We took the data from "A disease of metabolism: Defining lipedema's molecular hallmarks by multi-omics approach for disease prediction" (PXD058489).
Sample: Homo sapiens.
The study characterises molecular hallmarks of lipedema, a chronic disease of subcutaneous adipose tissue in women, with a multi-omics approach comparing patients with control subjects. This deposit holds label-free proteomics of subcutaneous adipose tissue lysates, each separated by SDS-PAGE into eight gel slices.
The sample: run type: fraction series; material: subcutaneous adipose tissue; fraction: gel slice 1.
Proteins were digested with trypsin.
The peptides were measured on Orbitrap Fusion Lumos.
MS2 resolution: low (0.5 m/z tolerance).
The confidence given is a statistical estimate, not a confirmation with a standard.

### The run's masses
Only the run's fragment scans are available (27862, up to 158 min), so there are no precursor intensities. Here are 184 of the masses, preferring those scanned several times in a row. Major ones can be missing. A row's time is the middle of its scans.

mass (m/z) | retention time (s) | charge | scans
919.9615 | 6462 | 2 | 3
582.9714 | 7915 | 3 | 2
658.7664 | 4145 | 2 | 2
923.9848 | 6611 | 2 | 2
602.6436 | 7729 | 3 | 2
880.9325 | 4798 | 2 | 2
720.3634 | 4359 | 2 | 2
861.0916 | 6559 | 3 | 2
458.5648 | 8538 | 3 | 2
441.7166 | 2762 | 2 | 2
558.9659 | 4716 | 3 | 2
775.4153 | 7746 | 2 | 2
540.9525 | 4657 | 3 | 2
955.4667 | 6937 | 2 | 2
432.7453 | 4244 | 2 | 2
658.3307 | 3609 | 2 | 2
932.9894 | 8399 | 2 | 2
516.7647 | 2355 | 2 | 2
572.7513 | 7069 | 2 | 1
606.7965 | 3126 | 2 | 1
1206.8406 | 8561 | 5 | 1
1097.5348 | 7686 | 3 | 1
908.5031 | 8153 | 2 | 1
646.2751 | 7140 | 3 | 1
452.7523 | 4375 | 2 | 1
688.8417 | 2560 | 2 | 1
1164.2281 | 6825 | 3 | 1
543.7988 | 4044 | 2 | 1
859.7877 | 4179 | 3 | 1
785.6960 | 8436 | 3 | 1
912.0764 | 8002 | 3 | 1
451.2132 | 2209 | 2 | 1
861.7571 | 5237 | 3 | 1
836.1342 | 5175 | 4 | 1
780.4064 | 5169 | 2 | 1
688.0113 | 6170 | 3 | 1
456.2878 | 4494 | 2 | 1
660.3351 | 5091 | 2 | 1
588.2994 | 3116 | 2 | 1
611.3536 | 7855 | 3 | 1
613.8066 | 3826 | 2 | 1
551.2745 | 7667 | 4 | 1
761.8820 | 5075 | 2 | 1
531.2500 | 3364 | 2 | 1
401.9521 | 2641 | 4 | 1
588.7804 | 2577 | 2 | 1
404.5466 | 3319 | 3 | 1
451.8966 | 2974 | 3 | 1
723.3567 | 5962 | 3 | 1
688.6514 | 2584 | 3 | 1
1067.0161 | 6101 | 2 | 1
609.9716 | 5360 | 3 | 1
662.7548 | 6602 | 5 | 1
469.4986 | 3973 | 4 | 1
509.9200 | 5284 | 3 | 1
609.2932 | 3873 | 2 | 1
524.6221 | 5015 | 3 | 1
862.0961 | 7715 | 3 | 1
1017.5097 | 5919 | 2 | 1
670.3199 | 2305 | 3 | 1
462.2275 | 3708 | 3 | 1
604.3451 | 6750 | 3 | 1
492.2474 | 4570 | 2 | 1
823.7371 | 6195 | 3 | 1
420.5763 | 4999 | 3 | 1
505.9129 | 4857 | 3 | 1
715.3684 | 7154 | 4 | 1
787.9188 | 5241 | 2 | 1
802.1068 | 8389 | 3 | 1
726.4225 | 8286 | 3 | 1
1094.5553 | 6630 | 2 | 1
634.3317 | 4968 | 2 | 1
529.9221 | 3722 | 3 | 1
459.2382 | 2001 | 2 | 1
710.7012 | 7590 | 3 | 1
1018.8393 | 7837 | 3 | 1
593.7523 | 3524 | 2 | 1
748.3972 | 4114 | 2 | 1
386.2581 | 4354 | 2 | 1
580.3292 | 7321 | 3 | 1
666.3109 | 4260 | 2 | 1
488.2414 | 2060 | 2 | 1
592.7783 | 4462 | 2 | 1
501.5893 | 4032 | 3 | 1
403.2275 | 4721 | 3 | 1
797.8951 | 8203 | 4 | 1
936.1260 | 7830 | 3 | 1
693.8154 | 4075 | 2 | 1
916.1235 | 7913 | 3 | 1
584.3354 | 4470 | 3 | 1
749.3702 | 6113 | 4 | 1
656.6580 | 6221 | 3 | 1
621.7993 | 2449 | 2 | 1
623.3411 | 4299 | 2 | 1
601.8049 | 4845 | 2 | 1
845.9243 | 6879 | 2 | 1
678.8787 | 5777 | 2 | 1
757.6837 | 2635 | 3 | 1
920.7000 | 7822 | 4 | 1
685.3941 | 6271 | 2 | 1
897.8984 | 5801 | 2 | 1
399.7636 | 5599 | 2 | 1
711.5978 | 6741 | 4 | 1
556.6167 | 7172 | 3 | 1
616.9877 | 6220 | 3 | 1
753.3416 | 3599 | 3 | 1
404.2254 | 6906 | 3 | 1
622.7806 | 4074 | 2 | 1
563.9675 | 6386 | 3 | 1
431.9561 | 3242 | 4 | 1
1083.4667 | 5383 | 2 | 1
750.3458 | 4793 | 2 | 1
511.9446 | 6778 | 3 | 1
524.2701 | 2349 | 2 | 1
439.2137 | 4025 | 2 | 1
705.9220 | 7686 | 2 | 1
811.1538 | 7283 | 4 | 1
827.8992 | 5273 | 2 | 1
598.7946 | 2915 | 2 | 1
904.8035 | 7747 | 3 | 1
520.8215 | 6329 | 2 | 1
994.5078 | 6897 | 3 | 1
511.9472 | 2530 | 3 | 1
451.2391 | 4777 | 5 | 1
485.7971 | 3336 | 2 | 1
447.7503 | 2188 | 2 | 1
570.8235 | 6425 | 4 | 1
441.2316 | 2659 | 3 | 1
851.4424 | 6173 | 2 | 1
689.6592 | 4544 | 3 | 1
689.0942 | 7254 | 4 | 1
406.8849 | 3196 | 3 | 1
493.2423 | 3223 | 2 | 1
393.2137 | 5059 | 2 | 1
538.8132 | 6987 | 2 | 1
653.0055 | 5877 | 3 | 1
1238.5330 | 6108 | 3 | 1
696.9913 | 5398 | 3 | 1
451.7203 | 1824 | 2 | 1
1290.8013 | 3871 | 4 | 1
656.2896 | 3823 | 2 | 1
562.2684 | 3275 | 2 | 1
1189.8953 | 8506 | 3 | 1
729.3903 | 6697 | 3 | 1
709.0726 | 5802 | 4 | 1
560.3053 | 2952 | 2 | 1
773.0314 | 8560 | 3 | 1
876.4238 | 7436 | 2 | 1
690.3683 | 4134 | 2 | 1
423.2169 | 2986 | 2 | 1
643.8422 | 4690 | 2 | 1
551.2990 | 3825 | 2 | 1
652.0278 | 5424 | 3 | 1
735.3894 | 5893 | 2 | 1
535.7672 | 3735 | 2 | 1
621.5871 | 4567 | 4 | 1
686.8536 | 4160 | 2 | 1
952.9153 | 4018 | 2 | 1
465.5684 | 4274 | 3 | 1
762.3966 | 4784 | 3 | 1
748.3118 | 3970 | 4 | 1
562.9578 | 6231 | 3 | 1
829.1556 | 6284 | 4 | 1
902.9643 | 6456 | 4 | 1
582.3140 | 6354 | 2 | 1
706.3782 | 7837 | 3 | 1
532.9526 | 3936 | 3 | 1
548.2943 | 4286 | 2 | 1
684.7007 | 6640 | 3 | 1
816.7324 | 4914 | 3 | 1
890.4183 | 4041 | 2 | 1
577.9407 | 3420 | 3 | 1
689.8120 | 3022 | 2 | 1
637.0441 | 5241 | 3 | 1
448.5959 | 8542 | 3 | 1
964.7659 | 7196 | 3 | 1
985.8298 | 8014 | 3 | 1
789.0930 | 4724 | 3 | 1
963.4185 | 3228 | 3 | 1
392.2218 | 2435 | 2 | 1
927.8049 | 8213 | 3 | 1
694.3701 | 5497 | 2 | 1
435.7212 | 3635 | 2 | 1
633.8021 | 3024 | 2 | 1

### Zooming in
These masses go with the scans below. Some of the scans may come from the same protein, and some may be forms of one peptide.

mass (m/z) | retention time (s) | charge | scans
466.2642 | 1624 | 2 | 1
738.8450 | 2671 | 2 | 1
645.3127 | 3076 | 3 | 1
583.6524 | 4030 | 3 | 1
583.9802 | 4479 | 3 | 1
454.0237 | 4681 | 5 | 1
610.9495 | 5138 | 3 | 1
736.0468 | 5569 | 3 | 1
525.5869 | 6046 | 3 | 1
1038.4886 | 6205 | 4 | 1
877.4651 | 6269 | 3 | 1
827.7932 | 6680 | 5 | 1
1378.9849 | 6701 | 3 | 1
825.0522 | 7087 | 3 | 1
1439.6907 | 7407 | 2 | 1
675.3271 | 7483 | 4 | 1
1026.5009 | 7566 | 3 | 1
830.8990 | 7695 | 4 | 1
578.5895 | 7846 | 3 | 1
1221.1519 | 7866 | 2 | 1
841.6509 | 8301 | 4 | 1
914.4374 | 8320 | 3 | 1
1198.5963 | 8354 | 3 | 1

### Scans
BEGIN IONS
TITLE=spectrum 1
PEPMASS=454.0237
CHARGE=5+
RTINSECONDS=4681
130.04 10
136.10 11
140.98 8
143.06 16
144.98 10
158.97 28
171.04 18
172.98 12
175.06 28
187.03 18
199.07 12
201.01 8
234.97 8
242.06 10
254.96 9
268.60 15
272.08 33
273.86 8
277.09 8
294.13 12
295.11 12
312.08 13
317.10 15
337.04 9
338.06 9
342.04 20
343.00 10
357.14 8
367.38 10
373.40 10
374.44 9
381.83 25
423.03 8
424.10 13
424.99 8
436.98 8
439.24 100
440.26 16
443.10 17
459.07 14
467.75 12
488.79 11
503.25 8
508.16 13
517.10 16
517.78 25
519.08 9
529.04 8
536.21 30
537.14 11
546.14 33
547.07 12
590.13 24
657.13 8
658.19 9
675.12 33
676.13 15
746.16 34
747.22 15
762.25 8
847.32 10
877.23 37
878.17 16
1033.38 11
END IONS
Marked peaks:
* 175.06 = y1 +R
* 312.08 = y2 +H
* 459.07 = y3 +F
* 546.14 = y4 +S
* 273.86 = y4²⁺
* 675.12 = y5 +E
* 746.16 = y6 +A
* 847.32 = y7 +T
* 424.10 = y7²⁺
* 503.25 = y9²⁺ +AS
* 423.03 = b3 +HRE
* 536.21 = b4 +L
* 268.60 = b4²⁺
* 317.10 = b5²⁺ +P
* 762.25 = b6 +E
* 381.83 = b6²⁺
* 877.23 = b7 +D
* 439.24 = b7²⁺
* 488.79 = b8²⁺ +V
* 1033.38 = b9 +G
* 517.10 = b9²⁺
* 657.13 = y5-H2O
* 277.09 = b2-NH3
* 519.08 = b4-NH3
* 537.14 = b4 iso1
* 547.07 = y4 iso1
* 676.13 = y5 iso1
* 747.22 = y6 iso1
* 878.17 = b7 iso1
Possible sequences:
* HRELPEDVGLDASTAESFHR, 0.99

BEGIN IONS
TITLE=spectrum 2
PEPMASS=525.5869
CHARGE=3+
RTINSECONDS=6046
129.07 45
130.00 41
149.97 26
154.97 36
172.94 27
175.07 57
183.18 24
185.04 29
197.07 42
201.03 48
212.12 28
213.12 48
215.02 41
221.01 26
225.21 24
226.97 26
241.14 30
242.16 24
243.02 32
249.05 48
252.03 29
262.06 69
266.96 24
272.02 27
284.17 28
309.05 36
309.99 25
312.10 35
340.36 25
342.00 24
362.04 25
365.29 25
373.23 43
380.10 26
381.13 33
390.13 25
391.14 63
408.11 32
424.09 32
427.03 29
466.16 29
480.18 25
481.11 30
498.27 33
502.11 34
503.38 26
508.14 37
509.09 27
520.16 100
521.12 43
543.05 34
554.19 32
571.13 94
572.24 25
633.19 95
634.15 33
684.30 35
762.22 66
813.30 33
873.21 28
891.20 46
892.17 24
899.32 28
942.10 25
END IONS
Marked peaks:
* 175.07 = y1 +R
* 262.06 = y2 +S
* 391.14 = y3 +E
* 520.16 = y4 +E
* 633.19 = y5 +L
* 762.22 = y6 +E
* 891.20 = y7 +E
* 309.05 = b2 +HK(+43.01)
* 154.97 = b2²⁺
* 424.09 = b3 +D
* 571.13 = b4 +F
* 684.30 = b5 +L
* 813.30 = b6 +E
* 272.02 = b6³⁺
* 521.12 = y4 iso1
* 572.24 = b4 iso1
* 634.15 = y5 iso1
* 892.17 = y7 iso1
Possible sequences:
* HK(+43.01)DFLEELEESR, 0.70
* (+43.01)-HKDFLEELEESR, 0.20
Same sequence; the site is what is uncertain.

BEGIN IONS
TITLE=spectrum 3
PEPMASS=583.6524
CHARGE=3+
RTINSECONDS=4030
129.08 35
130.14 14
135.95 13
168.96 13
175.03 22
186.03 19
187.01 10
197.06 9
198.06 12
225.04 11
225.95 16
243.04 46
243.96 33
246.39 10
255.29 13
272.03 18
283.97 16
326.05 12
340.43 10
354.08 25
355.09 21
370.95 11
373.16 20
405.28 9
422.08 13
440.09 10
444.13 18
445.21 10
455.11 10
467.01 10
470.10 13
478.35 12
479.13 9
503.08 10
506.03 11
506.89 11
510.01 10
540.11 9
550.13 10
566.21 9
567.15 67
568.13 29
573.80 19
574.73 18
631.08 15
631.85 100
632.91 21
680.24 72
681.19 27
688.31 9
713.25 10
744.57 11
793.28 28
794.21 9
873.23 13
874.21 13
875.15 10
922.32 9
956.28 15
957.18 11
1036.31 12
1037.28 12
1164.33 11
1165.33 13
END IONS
Marked peaks:
* 175.03 = y1 +R
* 272.03 = y2 +P
* 373.16 = y3 +T
* 567.15 = y5 +GH
* 680.24 = y6 +L
* 793.28 = y7 +I
* 922.32 = y8 +E
* 243.04 = b2 +KN
* 186.03 = b3²⁺ +Q
* 713.25 = b6 +TLQ
* 956.28 = b8 +NE
* 550.13 = y5-NH3
* 225.04 = b2-H2O
* 225.95 = b2-NH3
* 354.08 = b3-NH3
* 455.11 = b4-NH3
* 405.28 = b7-H2O²⁺
* 444.13 = a4
* 681.19 = y6 iso1
* 794.21 = y7 iso1
* 957.18 = b8 iso1
Possible sequences:
* KNQTLQNEILGHTPR, 0.99

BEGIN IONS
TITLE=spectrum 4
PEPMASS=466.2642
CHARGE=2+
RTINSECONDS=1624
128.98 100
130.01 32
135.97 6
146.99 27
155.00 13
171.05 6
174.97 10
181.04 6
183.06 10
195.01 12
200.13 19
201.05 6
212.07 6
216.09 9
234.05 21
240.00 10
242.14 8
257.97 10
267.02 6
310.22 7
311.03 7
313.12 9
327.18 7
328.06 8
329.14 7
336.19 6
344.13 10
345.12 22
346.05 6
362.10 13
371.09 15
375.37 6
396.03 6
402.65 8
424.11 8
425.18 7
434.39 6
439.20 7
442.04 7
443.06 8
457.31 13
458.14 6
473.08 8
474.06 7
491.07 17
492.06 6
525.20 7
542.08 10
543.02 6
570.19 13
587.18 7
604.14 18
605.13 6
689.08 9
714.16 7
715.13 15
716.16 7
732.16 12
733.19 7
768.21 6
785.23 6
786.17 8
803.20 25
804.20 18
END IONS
Marked peaks:
* 146.99 = y1 +K
* 234.05 = y2 +S
* 362.10 = y3 +Q
* 491.07 = y4 +E
* 604.14 = y5 +L
* 732.16 = y6 +Q
* 803.20 = y7 +A
* 200.13 = b2 +KA
* 328.06 = b3 +Q
* 570.19 = b5 +LE
* 128.98 = y1-H2O
* 216.09 = y2-H2O
* 344.13 = y3-H2O
* 345.12 = y3-NH3
* 473.08 = y4-H2O
* 587.18 = y5-NH3
* 714.16 = y6-H2O
* 183.06 = b2-NH3
* 311.03 = b3-NH3
* 424.11 = b4-NH3
* 768.21 = b7-NH3
* 457.31 = parent-H2O²⁺
* 492.06 = y4 iso1
* 605.13 = y5 iso1
* 733.19 = y6 iso1
Possible sequences:
* KAQLEQSK, 0.99

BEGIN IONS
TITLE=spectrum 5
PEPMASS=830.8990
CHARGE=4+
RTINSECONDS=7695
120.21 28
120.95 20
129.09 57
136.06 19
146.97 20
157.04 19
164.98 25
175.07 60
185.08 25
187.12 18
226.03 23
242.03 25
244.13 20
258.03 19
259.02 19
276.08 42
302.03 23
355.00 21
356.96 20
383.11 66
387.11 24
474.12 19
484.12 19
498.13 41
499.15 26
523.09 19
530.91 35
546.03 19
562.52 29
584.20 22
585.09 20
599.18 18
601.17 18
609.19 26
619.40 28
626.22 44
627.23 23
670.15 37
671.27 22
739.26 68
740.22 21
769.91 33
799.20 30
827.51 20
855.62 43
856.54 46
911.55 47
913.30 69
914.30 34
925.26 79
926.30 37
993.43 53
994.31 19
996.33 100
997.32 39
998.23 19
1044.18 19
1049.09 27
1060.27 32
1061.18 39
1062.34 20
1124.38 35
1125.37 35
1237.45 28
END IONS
Marked peaks:
* 175.07 = y1 +R
* 383.11 = y3 +AH
* 498.13 = y4 +D
* 626.22 = y5 +Q
* 739.26 = y6 +L
* 925.26 = y7 +W
* 996.33 = y8 +A
* 1124.38 = y9 +K
* 1237.45 = y10 +L
* 619.40 = y10²⁺
* 827.51 = y14²⁺
* 855.62 = y15²⁺ +G
* 993.43 = y17²⁺ +FQ
* 484.12 = b4
* 599.18 = b5 +D
* 670.15 = b6 +A
* 799.20 = b7 +E
* 913.30 = b8 +N
* 1060.27 = b9 +F
* 530.91 = b9²⁺
* 609.19 = y5-NH3
* 226.03 = b2-NH3
* 157.04 = y1-H2O or y2²⁺
* 627.23 = y5 iso1
* 671.27 = b6 iso1
* 740.22 = y6 iso1
* 914.30 = b8 iso1
* 926.30 = y7 iso1
* 997.32 = y8 iso1
Possible sequences:
* KNLQDAENFFQFQGDADDLKAWLQDAHR, 0.99

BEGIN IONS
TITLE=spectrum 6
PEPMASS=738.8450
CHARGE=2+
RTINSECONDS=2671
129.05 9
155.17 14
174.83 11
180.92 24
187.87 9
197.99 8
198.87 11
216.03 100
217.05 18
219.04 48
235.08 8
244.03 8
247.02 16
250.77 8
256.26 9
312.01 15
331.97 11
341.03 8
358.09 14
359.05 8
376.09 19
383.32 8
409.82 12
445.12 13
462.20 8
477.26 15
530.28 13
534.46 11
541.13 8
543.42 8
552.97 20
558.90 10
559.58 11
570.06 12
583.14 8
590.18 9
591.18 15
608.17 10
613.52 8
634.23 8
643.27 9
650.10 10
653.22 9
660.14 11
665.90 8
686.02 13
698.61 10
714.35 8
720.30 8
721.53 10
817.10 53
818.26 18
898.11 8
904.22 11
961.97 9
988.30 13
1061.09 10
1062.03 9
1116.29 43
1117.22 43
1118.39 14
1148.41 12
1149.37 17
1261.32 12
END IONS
Marked peaks:
* 376.09 = y3 +QTK
* 477.26 = y4 +T
* 591.18 = y5 +N
* 720.30 = y6 +E
* 817.10 = y7 +P
* 1148.41 = y10 +SED
* 216.03 = b2 +SQ
* 660.14 = b6
* 129.05 = y1-H2O
* 358.09 = y3-H2O
* 197.99 = b2-H2O
* 198.87 = b2-NH3
* 312.01 = b3-NH3
* 818.26 = y7 iso1
Possible sequences:
* SQISEDPENTQTK, 0.99

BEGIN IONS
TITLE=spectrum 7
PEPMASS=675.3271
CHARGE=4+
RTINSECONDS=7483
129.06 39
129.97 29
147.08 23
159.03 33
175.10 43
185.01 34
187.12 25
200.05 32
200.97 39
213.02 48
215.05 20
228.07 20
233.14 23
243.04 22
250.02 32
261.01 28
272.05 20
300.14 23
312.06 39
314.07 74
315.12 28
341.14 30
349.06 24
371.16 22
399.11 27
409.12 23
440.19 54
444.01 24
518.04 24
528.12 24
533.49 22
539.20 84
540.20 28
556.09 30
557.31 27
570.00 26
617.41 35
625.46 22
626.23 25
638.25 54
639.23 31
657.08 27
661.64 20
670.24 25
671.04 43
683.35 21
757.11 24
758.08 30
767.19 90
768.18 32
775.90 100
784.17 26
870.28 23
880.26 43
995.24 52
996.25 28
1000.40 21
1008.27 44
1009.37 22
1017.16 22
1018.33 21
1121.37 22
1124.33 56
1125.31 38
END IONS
Marked peaks:
* 175.10 = y1 +R
* 312.06 = y2 +H
* 440.19 = y3 +Q
* 539.20 = y4 +V
* 638.25 = y5 +V
* 767.19 = y6 +E
* 880.26 = y7 +L
* 995.24 = y8 +D
* 1124.33 = y9 +E
* 670.24 = y11²⁺ +TL
* 775.90 = y13²⁺ +PD
* 444.01 = b3 +EKW
* 757.11 = b6 +LAE
* 1017.16 = b8 +ME
* 870.28 = b7-H2O
* 1000.40 = b8-NH3
* 671.04 = parent-H2O⁴⁺
* 159.03 = imm(W)
* 768.18 = y6 iso1
* 996.25 = y8 iso1
* 1125.31 = y9 iso1
Possible sequences:
* EKWLAEMEMPDTLEDLEVVQHR, 0.98

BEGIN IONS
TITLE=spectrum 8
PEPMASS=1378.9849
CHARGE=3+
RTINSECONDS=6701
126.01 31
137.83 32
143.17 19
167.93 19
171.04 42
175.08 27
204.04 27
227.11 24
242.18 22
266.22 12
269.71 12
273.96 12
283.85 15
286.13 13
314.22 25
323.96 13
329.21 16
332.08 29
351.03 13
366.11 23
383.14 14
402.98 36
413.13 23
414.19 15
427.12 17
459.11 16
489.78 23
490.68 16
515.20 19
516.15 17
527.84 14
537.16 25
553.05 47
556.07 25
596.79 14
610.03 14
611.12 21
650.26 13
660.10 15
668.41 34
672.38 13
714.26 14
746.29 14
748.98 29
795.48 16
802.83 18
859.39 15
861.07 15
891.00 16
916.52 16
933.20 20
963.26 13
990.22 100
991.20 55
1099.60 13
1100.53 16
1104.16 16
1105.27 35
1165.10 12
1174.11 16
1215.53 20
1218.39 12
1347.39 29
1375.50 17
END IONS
Marked peaks:
* 175.08 = y1 +R
* 553.05 = y4 +SYQ
* 933.20 = y7 +HQD
* 990.22 = y8 +G
* 1105.27 = y9 +D
* 1218.39 = y10 +I
* 1347.39 = y11 +E
* 171.04 = b2 +AV
* 991.20 = y8 iso1
Possible sequences:
* AVASEDMPESLPEAEQLLQQHAGIKDEIDGHQDSYQR, 0.90

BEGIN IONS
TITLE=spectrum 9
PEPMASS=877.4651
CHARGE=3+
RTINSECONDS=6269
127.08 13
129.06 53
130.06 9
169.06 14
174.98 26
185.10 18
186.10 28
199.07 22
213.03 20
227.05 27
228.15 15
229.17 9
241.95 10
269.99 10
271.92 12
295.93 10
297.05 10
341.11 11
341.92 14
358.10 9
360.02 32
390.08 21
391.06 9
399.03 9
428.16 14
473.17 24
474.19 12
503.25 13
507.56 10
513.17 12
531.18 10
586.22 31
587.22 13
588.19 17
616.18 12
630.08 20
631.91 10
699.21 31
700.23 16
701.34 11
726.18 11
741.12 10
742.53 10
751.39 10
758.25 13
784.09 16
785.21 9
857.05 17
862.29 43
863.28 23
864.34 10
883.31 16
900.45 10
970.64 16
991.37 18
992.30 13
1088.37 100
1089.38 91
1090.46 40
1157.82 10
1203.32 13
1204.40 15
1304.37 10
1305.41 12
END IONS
Marked peaks: no assignments
Possible sequences: none found

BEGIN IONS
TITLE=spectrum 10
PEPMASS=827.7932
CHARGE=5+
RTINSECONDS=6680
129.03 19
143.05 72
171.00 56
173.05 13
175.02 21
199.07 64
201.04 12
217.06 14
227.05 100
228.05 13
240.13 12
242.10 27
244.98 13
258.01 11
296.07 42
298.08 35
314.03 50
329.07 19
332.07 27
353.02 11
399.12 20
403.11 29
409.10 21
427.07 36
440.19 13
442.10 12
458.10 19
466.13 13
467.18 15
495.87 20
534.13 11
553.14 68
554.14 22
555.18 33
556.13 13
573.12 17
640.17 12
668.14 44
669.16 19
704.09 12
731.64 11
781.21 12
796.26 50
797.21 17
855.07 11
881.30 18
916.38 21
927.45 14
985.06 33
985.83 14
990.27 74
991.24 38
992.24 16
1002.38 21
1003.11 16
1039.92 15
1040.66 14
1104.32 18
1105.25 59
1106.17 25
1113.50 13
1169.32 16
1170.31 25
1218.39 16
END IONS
Same neutral mass as scan 8, in a different charge state and at about the same time. Recurring here: that scan's b2, y1, y4, y8, y9 and y10.
Marked peaks:
* 175.02 = y1 +R
* 466.13 = y3 +YQ
* 553.14 = y4 +S
* 668.14 = y5 +D
* 796.26 = y6 +Q
* 467.18 = y7²⁺ +H
* 990.27 = y8 +G
* 1105.25 = y9 +D
* 1218.39 = y10 +I
* 985.06 = y17²⁺
* 1169.32 = y20²⁺ +LQQ
* 1002.38 = y26³⁺
* 171.00 = b2 +AV
* 242.10 = b3 +A
* 329.07 = b4 +S
* 458.10 = b5 +E
* 573.12 = b6 +D
* 704.09 = b7 +M
* 440.19 = b5-H2O
* 555.18 = b6-H2O
* 143.05 = a2
* 916.38 = y16²⁺ or y7-NH3
* 554.14 = y4 iso1
* 556.13 = b6-H2O iso1
* 669.16 = y5 iso1
* 797.21 = y6 iso1
* 991.24 = y8 iso1
* 1106.17 = y9 iso1
Possible sequences:
* AVASEDMPESLPEAEQLLQQHAGIKDEIDGHQDSYQR, 0.99

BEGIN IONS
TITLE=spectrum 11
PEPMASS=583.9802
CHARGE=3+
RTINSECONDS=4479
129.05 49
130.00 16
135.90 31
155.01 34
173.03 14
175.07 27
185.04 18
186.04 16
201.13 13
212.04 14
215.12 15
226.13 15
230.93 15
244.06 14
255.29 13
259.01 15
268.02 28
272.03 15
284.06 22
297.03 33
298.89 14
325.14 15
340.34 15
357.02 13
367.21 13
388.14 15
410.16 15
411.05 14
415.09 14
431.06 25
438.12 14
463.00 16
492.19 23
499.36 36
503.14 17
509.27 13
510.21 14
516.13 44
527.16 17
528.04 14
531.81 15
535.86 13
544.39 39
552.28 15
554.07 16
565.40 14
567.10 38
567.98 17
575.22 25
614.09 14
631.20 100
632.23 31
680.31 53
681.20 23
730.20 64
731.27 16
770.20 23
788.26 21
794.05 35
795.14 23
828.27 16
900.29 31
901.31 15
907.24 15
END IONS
Compared with scan 3, the neutral mass is about 0.98 Da heavier. Shared peaks include that scan's y1, y2, y5 and y6.
Marked peaks:
* 175.07 = y1 +R
* 272.03 = y2 +P
* 510.21 = y4 +HT
* 567.10 = y5 +G
* 680.31 = y6 +L
* 828.27 = b7
* 535.86 = b9²⁺ +EI
* 788.26 = b14²⁺
* 492.19 = y4-H2O
* 226.13 = b2-NH3
* 215.12 = a2
* 567.98 = y5 iso1
* 681.20 = y6 iso1
Possible sequences:
* KNQTLQN(+0.98)EILGHTPR, 0.50
* KN(+0.98)QTLQNEILGHTPR, 0.35
Same sequence; the site is what is uncertain.

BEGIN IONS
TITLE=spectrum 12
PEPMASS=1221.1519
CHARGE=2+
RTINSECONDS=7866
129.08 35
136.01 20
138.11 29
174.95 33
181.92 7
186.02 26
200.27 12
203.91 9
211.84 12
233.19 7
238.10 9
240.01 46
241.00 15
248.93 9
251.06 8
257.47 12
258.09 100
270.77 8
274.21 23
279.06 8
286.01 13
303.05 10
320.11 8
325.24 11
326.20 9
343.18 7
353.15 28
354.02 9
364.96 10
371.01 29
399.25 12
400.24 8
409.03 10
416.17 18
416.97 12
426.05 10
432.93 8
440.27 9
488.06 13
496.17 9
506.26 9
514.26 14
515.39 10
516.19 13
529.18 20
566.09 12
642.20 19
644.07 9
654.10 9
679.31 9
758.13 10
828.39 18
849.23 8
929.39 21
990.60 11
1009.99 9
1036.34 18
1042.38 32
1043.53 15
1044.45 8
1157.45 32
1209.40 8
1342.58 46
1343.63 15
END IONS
Marked peaks:
* 174.95 = y1 +R
* 303.05 = y2 +Q
* 416.17 = y3 +L
* 529.18 = y4 +I
* 642.20 = y5 +L
* 828.39 = y7 +SV
* 929.39 = y8 +T
* 1042.38 = y9 +L
* 1157.45 = y10 +D
* 1342.58 = y12 +GK
* 258.09 = b2 +EQ
* 371.01 = b3 +I
* 286.01 = y2-NH3
* 240.01 = b2-H2O
* 353.15 = b3-H2O
* 516.19 = b4-H2O
* 343.18 = a3
* 136.01 = imm(Y)
* 1043.53 = y9 iso1
* 1343.63 = y12 iso1
Possible sequences:
* EQIYSSLDYGKDLTSVLILQR, 0.99

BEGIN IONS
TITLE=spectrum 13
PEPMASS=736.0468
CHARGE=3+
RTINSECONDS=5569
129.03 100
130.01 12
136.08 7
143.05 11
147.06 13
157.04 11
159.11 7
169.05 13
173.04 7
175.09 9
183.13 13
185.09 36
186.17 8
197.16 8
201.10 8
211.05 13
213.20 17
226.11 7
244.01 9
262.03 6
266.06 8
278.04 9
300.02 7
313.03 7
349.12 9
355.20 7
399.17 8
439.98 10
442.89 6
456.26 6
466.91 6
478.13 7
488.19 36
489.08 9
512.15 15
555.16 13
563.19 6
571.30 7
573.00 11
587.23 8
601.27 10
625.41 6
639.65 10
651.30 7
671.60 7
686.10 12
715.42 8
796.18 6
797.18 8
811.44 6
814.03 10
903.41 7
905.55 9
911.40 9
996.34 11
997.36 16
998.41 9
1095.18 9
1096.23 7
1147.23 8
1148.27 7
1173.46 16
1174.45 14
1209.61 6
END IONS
Marked peaks:
* 147.06 = y1 +K
* 262.03 = y2 +D
* 349.12 = y3 +S
* 175.09 = y3²⁺
* 512.15 = y4 +Y
* 313.03 = y5²⁺ +L
* 797.18 = y7 +GN(+0.98)
* 399.17 = y7²⁺
* 997.36 = y9 +AE
* 905.55 = y17²⁺
* 213.20 = b2 +VL
* 300.02 = b3 +S
* 129.03 = y1-H2O
* 244.01 = y2-H2O
* 478.13 = b5-H2O
* 185.09 = a2
* 136.08 = imm(Y)
* 998.41 = y9 iso1
Possible sequences:
* VLSPVDSGNKLVAEGN(+0.98)LYSDK, 0.75
* VLSPVDSGN(+0.98)KLVAEGNLYSDK, 0.20
Same sequence; the site is what is uncertain.

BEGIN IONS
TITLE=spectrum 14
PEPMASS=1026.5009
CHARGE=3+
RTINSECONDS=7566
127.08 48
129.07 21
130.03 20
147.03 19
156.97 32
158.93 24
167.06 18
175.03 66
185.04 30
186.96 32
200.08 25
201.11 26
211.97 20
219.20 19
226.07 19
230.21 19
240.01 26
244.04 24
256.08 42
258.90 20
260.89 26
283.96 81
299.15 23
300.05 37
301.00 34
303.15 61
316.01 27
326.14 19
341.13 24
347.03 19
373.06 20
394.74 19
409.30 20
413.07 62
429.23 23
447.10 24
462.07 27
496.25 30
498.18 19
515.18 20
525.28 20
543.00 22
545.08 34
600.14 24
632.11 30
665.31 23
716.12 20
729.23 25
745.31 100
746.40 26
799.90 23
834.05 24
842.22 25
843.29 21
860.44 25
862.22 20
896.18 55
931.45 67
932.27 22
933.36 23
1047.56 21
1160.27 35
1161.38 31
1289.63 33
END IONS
Marked peaks:
* 175.03 = y1 +R
* 303.15 = y2 +K
* 545.08 = y4 +IE
* 632.11 = y5 +S
* 745.31 = y6 +L
* 373.06 = y6²⁺
* 860.44 = y7 +D
* 931.45 = y8 +A
* 1160.27 = y11 +GGD
* 1289.63 = y12 +E
* 896.18 = y17²⁺
* 543.00 = b4
* 600.14 = b5 +G
* 729.23 = b6 +E
* 842.22 = b7 +L
* 156.97 = y1-H2O
* 283.96 = b2-NH3
* 746.40 = y6 iso1
* 932.27 = y8 iso1
* 1161.38 = y11 iso1
Possible sequences:
* (+43.01)-KEELGELFAQVPSMGEEGGDADLSIEKR, 0.50
* K(+43.01)EELGELFAQVPSMGEEGGDADLSIEKR, 0.10
Same sequence; the site is what is uncertain.

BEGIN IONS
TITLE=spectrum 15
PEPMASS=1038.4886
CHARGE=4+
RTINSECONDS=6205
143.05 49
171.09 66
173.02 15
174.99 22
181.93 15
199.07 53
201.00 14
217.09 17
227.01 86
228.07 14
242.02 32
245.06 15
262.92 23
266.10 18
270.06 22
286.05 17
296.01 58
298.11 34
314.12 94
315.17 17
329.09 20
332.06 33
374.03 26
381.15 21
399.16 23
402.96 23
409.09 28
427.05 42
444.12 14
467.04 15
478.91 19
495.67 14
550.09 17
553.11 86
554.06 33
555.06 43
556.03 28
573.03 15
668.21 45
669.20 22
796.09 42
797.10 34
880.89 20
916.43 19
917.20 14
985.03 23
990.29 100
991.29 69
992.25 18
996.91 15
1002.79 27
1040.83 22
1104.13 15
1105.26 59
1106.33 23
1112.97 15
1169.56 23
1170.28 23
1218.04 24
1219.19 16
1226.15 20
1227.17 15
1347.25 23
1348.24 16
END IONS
Against scan 8, this peptide measures about 15.99 Da heavier. The peaks in common include that scan's b2, y1, y4, y8, y9 and y11.
Marked peaks:
* 174.99 = y1 +R
* 553.11 = y4 +SYQ
* 668.21 = y5 +D
* 796.09 = y6 +Q
* 467.04 = y7²⁺ +H
* 990.29 = y8 +G
* 495.67 = y8²⁺
* 1105.26 = y9 +D
* 1347.25 = y11 +EI
* 880.89 = y15²⁺
* 985.03 = y17²⁺ +HA
* 1112.97 = y19²⁺ +QQ
* 1169.56 = y20²⁺ +L
* 1226.15 = y21²⁺ +L
* 171.09 = b2 +AV
* 242.02 = b3 +A
* 329.09 = b4 +S
* 573.03 = b6 +ED
* 286.05 = y2-NH3
* 555.06 = b6-H2O
* 143.05 = a2
* 554.06 = y4 iso1
* 669.20 = y5 iso1
* 991.29 = y8 iso1
* 1106.33 = y9 iso1
* 1348.24 = y11 iso1
Possible sequences:
* AVASEDM(+15.99)PESLPEAEQLLQQHAGIKDEIDGHQDSYQR, 0.99

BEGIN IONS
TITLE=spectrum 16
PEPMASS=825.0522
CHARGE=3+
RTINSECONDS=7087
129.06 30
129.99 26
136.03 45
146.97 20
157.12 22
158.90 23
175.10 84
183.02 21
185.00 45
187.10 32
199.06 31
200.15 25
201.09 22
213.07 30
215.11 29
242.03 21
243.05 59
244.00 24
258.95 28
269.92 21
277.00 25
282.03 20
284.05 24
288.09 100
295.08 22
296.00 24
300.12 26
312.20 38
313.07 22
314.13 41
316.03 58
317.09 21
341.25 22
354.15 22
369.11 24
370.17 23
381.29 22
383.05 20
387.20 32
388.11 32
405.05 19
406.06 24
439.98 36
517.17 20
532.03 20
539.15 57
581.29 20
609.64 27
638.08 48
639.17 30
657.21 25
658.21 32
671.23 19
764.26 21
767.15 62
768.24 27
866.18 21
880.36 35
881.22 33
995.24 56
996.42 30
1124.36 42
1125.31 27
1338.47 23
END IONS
Against scan 7, this peptide measures about 225.14 Da lighter. The peaks in common include that scan's y2, y3, y4, y5, y6, y7, y8 and y9.
Marked peaks:
* 175.10 = y1 +R
* 312.20 = y2 +H
* 439.98 = y3 +Q
* 539.15 = y4 +V
* 269.92 = y4²⁺
* 638.08 = y5 +V
* 767.15 = y6 +E
* 880.36 = y7 +L
* 995.24 = y8 +D
* 1124.36 = y9 +E
* 1338.47 = y11 +TL
* 300.12 = b2 +WL
* 282.03 = b2-H2O
* 609.64 = y15³⁺ or b10-H2O²⁺
* 158.90 = imm(W)
* 768.24 = y6 iso1
* 996.42 = y8 iso1
* 1125.31 = y9 iso1
Possible sequences:
* WLAEM(+15.99)EM(+15.99)PDTLEDLEVVQHR, 0.98

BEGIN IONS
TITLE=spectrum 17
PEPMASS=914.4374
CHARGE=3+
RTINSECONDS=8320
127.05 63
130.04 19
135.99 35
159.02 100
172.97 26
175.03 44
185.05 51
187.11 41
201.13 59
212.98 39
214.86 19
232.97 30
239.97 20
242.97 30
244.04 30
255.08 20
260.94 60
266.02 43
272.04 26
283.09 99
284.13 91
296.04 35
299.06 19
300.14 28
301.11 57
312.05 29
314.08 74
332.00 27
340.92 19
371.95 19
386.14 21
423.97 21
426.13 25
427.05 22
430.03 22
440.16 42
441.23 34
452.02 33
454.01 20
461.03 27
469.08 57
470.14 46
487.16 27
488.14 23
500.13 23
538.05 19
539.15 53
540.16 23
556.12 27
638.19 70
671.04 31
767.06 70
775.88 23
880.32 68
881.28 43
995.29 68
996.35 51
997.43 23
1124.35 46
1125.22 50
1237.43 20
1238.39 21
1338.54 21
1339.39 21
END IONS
Compared with scan 7, this peptide measures about 43.01 Da heavier. The peaks in common include that scan's y3, y4, y5, y6, y7, y8, y9 and y13²⁺. Moved by the same mass: scan 7's b3 to 487.16.
Marked peaks:
* 175.03 = y1 +R
* 312.05 = y2 +H
* 440.16 = y3 +Q
* 539.15 = y4 +V
* 638.19 = y5 +V
* 767.06 = y6 +E
* 880.32 = y7 +L
* 995.29 = y8 +D
* 1124.35 = y9 +E
* 1237.43 = y10 +L
* 1338.54 = y11 +T
* 775.88 = y13²⁺ +PD
* 172.97 = b1 +(+43.01)-E
* 301.11 = b2 +K
* 487.16 = b3 +W
* 671.04 = b5 +LA
* 469.08 = b3-H2O
* 159.02 = imm(W)
* 540.16 = y4 iso1
* 881.28 = y7 iso1
* 996.35 = y8 iso1
* 1339.39 = y11 iso1
Possible sequences:
* (+43.01)-EKWLAEMEMPDTLEDLEVVQHR, 0.80
* EK(+43.01)WLAEMEMPDTLEDLEVVQHR, 0.10
Same sequence; the site is what is uncertain.

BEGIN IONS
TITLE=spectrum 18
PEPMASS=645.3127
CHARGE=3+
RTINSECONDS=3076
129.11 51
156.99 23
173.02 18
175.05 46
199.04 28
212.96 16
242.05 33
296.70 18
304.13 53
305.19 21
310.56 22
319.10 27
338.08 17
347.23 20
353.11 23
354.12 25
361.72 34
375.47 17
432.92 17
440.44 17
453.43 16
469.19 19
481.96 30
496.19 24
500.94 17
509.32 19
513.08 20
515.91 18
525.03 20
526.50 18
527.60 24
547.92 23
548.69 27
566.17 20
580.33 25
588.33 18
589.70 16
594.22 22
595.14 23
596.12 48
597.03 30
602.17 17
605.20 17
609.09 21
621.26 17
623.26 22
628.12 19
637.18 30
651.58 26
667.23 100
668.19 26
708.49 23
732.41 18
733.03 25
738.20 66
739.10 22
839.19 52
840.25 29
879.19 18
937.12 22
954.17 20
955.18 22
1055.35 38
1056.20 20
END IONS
Marked peaks:
* 175.05 = y1 +R
* 304.13 = y2 +E
* 596.12 = y4 +YE
* 667.23 = y5 +A
* 738.20 = y6 +A
* 839.19 = y7 +T
* 1055.35 = y9 +TD
* 566.17 = b4
* 637.18 = b5 +A
* 319.10 = b5²⁺
* 548.69 = b9²⁺
* 156.99 = y1-H2O
* 589.70 = b10-H2O²⁺
* 668.19 = y5 iso1
* 739.10 = y6 iso1
* 840.25 = y7 iso1
* 1056.20 = y9 iso1
Possible sequences:
* KK(+43.01)HEAIETDTAAYEER, 0.80

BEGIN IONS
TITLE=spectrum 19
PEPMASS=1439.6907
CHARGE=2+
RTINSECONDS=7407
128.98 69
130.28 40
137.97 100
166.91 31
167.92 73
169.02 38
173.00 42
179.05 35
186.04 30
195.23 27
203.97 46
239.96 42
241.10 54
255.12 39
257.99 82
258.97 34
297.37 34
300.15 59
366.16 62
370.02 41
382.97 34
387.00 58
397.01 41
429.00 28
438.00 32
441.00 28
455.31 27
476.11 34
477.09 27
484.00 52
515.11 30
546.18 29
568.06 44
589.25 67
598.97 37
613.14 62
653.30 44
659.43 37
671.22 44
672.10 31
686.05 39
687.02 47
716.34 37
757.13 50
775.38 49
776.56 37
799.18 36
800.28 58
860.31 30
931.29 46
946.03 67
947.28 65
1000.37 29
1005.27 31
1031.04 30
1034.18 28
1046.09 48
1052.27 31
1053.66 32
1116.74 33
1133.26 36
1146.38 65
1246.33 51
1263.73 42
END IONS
Marked peaks:
* 476.11 = y4
* 589.25 = y5 +L
* 775.38 = y7 +AD
* 947.28 = y9 +GD
* 1133.26 = y11 +EG
* 931.29 = y18²⁺
* 257.99 = b2 +KE
* 387.00 = b3 +E
* 686.05 = b6 +LGE
* 799.18 = b7 +L
* 128.98 = y1-H2O
* 239.96 = b2-H2O
* 370.02 = b3-NH3
* 1000.37 = b9-NH3
Possible sequences:
* KEELGELFAQVPSMGEEGGDADLSIEK, 0.90

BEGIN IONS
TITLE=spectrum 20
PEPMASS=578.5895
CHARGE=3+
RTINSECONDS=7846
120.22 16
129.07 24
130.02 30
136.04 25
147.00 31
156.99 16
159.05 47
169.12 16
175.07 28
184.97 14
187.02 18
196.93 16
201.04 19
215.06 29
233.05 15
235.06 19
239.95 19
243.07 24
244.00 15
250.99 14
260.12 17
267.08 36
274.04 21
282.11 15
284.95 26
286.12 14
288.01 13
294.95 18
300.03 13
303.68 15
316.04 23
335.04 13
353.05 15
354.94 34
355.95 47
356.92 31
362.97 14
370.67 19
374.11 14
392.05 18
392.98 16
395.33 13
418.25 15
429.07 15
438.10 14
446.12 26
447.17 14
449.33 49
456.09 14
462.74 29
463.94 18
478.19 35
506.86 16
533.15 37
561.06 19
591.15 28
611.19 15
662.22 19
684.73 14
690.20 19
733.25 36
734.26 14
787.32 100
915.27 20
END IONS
Marked peaks:
* 147.00 = y1 +K
* 260.12 = y2 +I
* 446.12 = y3 +W
* 533.15 = y4 +S
* 662.22 = y5 +E
* 733.25 = y6 +A
* 294.95 = b2 +FF
* 243.07 = y2-NH3
* 267.08 = a2
* 159.05 = imm(W)
* 734.26 = y6 iso1
Possible sequences:
* FFWEM(+15.99)DEAESWIK, 0.99

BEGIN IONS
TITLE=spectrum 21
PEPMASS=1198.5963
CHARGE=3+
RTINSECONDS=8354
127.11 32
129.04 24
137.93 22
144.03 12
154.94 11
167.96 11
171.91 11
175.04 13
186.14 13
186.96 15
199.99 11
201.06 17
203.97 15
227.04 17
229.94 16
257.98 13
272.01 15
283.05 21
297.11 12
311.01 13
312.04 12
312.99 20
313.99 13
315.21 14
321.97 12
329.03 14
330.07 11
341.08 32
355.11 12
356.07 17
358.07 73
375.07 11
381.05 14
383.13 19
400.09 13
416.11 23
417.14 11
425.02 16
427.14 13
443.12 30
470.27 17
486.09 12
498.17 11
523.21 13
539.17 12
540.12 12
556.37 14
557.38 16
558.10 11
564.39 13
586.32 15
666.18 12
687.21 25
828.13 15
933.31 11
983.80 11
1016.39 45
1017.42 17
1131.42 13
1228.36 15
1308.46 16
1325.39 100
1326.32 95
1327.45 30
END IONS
Marked peaks: no assignments
Possible sequences: no confident match

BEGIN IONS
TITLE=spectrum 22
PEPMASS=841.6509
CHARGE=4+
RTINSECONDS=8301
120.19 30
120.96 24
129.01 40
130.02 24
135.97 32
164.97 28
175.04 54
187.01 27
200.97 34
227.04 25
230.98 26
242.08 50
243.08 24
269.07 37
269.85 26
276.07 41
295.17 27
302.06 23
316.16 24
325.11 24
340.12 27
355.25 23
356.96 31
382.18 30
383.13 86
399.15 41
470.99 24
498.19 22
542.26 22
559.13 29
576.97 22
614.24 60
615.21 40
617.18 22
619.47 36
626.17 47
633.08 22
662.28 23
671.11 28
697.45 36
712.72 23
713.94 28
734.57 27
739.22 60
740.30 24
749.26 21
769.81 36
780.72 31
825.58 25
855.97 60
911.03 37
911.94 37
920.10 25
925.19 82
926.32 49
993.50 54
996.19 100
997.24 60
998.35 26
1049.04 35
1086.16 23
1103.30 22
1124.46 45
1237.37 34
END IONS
Marked peaks:
* 175.04 = y1 +R
* 383.13 = y3 +AH
* 498.19 = y4 +D
* 626.17 = y5 +Q
* 739.22 = y6 +L
* 1124.46 = y9 +KAW
* 619.47 = y10²⁺ +L
* 769.81 = y13²⁺ +ADD
* 920.10 = y16²⁺ +QGD
* 993.50 = y17²⁺ +F
* 399.15 = b3 +(+43.01)-KNL
* 1103.30 = b9
* 855.97 = y15²⁺ or b14²⁺
* 740.30 = y6 iso1
Possible sequences:
* (+43.01)-KNLQDAENFFQFQGDADDLKAWLQDAHR, 0.30
* K(+43.01)NLQDAENFFQFQGDADDLKAWLQDAHR, 0.20
Same sequence; the site is what is uncertain.

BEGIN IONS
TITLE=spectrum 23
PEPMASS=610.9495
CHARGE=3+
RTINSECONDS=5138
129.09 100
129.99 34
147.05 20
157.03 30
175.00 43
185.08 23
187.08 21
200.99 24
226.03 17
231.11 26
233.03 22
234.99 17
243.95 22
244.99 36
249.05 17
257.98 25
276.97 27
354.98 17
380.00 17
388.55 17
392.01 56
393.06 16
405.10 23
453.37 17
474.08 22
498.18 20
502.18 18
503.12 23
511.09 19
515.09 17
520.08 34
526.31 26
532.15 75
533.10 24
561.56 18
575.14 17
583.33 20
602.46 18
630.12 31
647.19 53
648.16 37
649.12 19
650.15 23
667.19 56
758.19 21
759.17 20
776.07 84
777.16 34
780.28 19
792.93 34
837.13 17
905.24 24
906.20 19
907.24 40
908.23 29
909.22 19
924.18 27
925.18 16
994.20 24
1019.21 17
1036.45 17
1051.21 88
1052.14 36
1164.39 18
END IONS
Marked peaks:
* 147.05 = y1 +K
* 532.15 = y4 +NRD
* 647.19 = y5 +N(+0.98)
* 776.07 = y6 +E
* 388.55 = y6²⁺
* 907.24 = y7 +M
* 994.20 = y8 +S
* 1051.21 = y9 +G
* 526.31 = y9²⁺
* 1164.39 = y10 +L
* 405.10 = b3 +KFE
* 520.08 = b4 +D
* 667.19 = b5 +F
* 780.28 = b6 +L
* 837.13 = b7 +G
* 924.18 = b8 +S
* 243.95 = y2-H2O
* 244.99 = y2-NH3
* 515.09 = y4-NH3
* 630.12 = y5-NH3
* 758.19 = y6-H2O
* 257.98 = b2-H2O
* 502.18 = b4-H2O
* 503.12 = b4-NH3
* 650.15 = b11²⁺ or b5-NH3
* 533.10 = y4 iso1
* 777.16 = y6 iso1
* 908.23 = y7 iso1
* 925.18 = b8 iso1
* 1052.14 = y9 iso1
Possible sequences:
* KFEDFLGSMEN(+0.98)NRDK, 0.70
* KFEDFLGSMENNR(+0.98)DK, 0.25
* KFEDFLGSMENN(+0.98)RDK, 0.05
Same sequence; the site is what is uncertain.

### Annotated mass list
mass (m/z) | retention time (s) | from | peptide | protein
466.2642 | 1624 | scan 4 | KAQLEQSK | SPTB
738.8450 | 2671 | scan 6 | SQISEDPENTQTK | CLIP1
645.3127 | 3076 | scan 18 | KK(+43.01)HEAIETDTAAYEER (uncertain) | SPTB, if the peptide is right
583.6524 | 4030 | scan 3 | KNQTLQNEILGHTPR | SPTB
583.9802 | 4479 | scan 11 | KNQTLQN(+0.98)EILGHTPR (site uncertain) | SPTB
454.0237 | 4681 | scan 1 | HRELPEDVGLDASTAESFHR | SPTB
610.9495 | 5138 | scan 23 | KFEDFLGSMEN(+0.98)NRDK (site uncertain) | SPTB
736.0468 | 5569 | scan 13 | VLSPVDSGNKLVAEGN(+0.98)LYSDK (site uncertain) | SPTB
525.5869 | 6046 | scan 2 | HK(+43.01)DFLEELEESR (site uncertain) | SPTB
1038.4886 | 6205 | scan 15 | AVASEDM(+15.99)PESLPEAEQLLQQHAGIKDEIDGHQDSYQR | SPTB
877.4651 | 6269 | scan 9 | unassigned | -
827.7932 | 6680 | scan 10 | AVASEDMPESLPEAEQLLQQHAGIKDEIDGHQDSYQR | SPTB
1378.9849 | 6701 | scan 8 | AVASEDMPESLPEAEQLLQQHAGIKDEIDGHQDSYQR | SPTB
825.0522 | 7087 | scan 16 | WLAEM(+15.99)EM(+15.99)PDTLEDLEVVQHR | SPTB
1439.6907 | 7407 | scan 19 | KEELGELFAQVPSMGEEGGDADLSIEK | SPTB
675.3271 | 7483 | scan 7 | EKWLAEMEMPDTLEDLEVVQHR | SPTB
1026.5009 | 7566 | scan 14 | (+43.01)-KEELGELFAQVPSMGEEGGDADLSIEKR (only a guess) | SPTB, if the peptide is right
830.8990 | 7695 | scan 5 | KNLQDAENFFQFQGDADDLKAWLQDAHR | SPTB
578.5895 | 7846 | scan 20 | FFWEM(+15.99)DEAESWIK | SPTB
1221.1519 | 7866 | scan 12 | EQIYSSLDYGKDLTSVLILQR | SPTB
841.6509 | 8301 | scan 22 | (+43.01)-KNLQDAENFFQFQGDADDLKAWLQDAHR (only a guess) | SPTB, if the peptide is right
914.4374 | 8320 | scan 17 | (+43.01)-EKWLAEMEMPDTLEDLEVVQHR (site uncertain) | SPTB
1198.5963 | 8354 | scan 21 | unassigned | -

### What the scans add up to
- Scans 1, 2, 3, 4, 5, 7, 8, 10, 11, 12, 13, 15, 16, 17, 19, 20 and 23: 13 peptides of Spectrin beta chain, erythrocytic (SPTB, P11277). These scans cover residues 630-637, 642-654, 657-677, 737-764, 785-796, 868-889, 1083-1119, 1209-1244, 1432-1458, 1519-1533 and 1817-1836 of its 2137 residues. Scans 14, 18 and 22 may belong here too.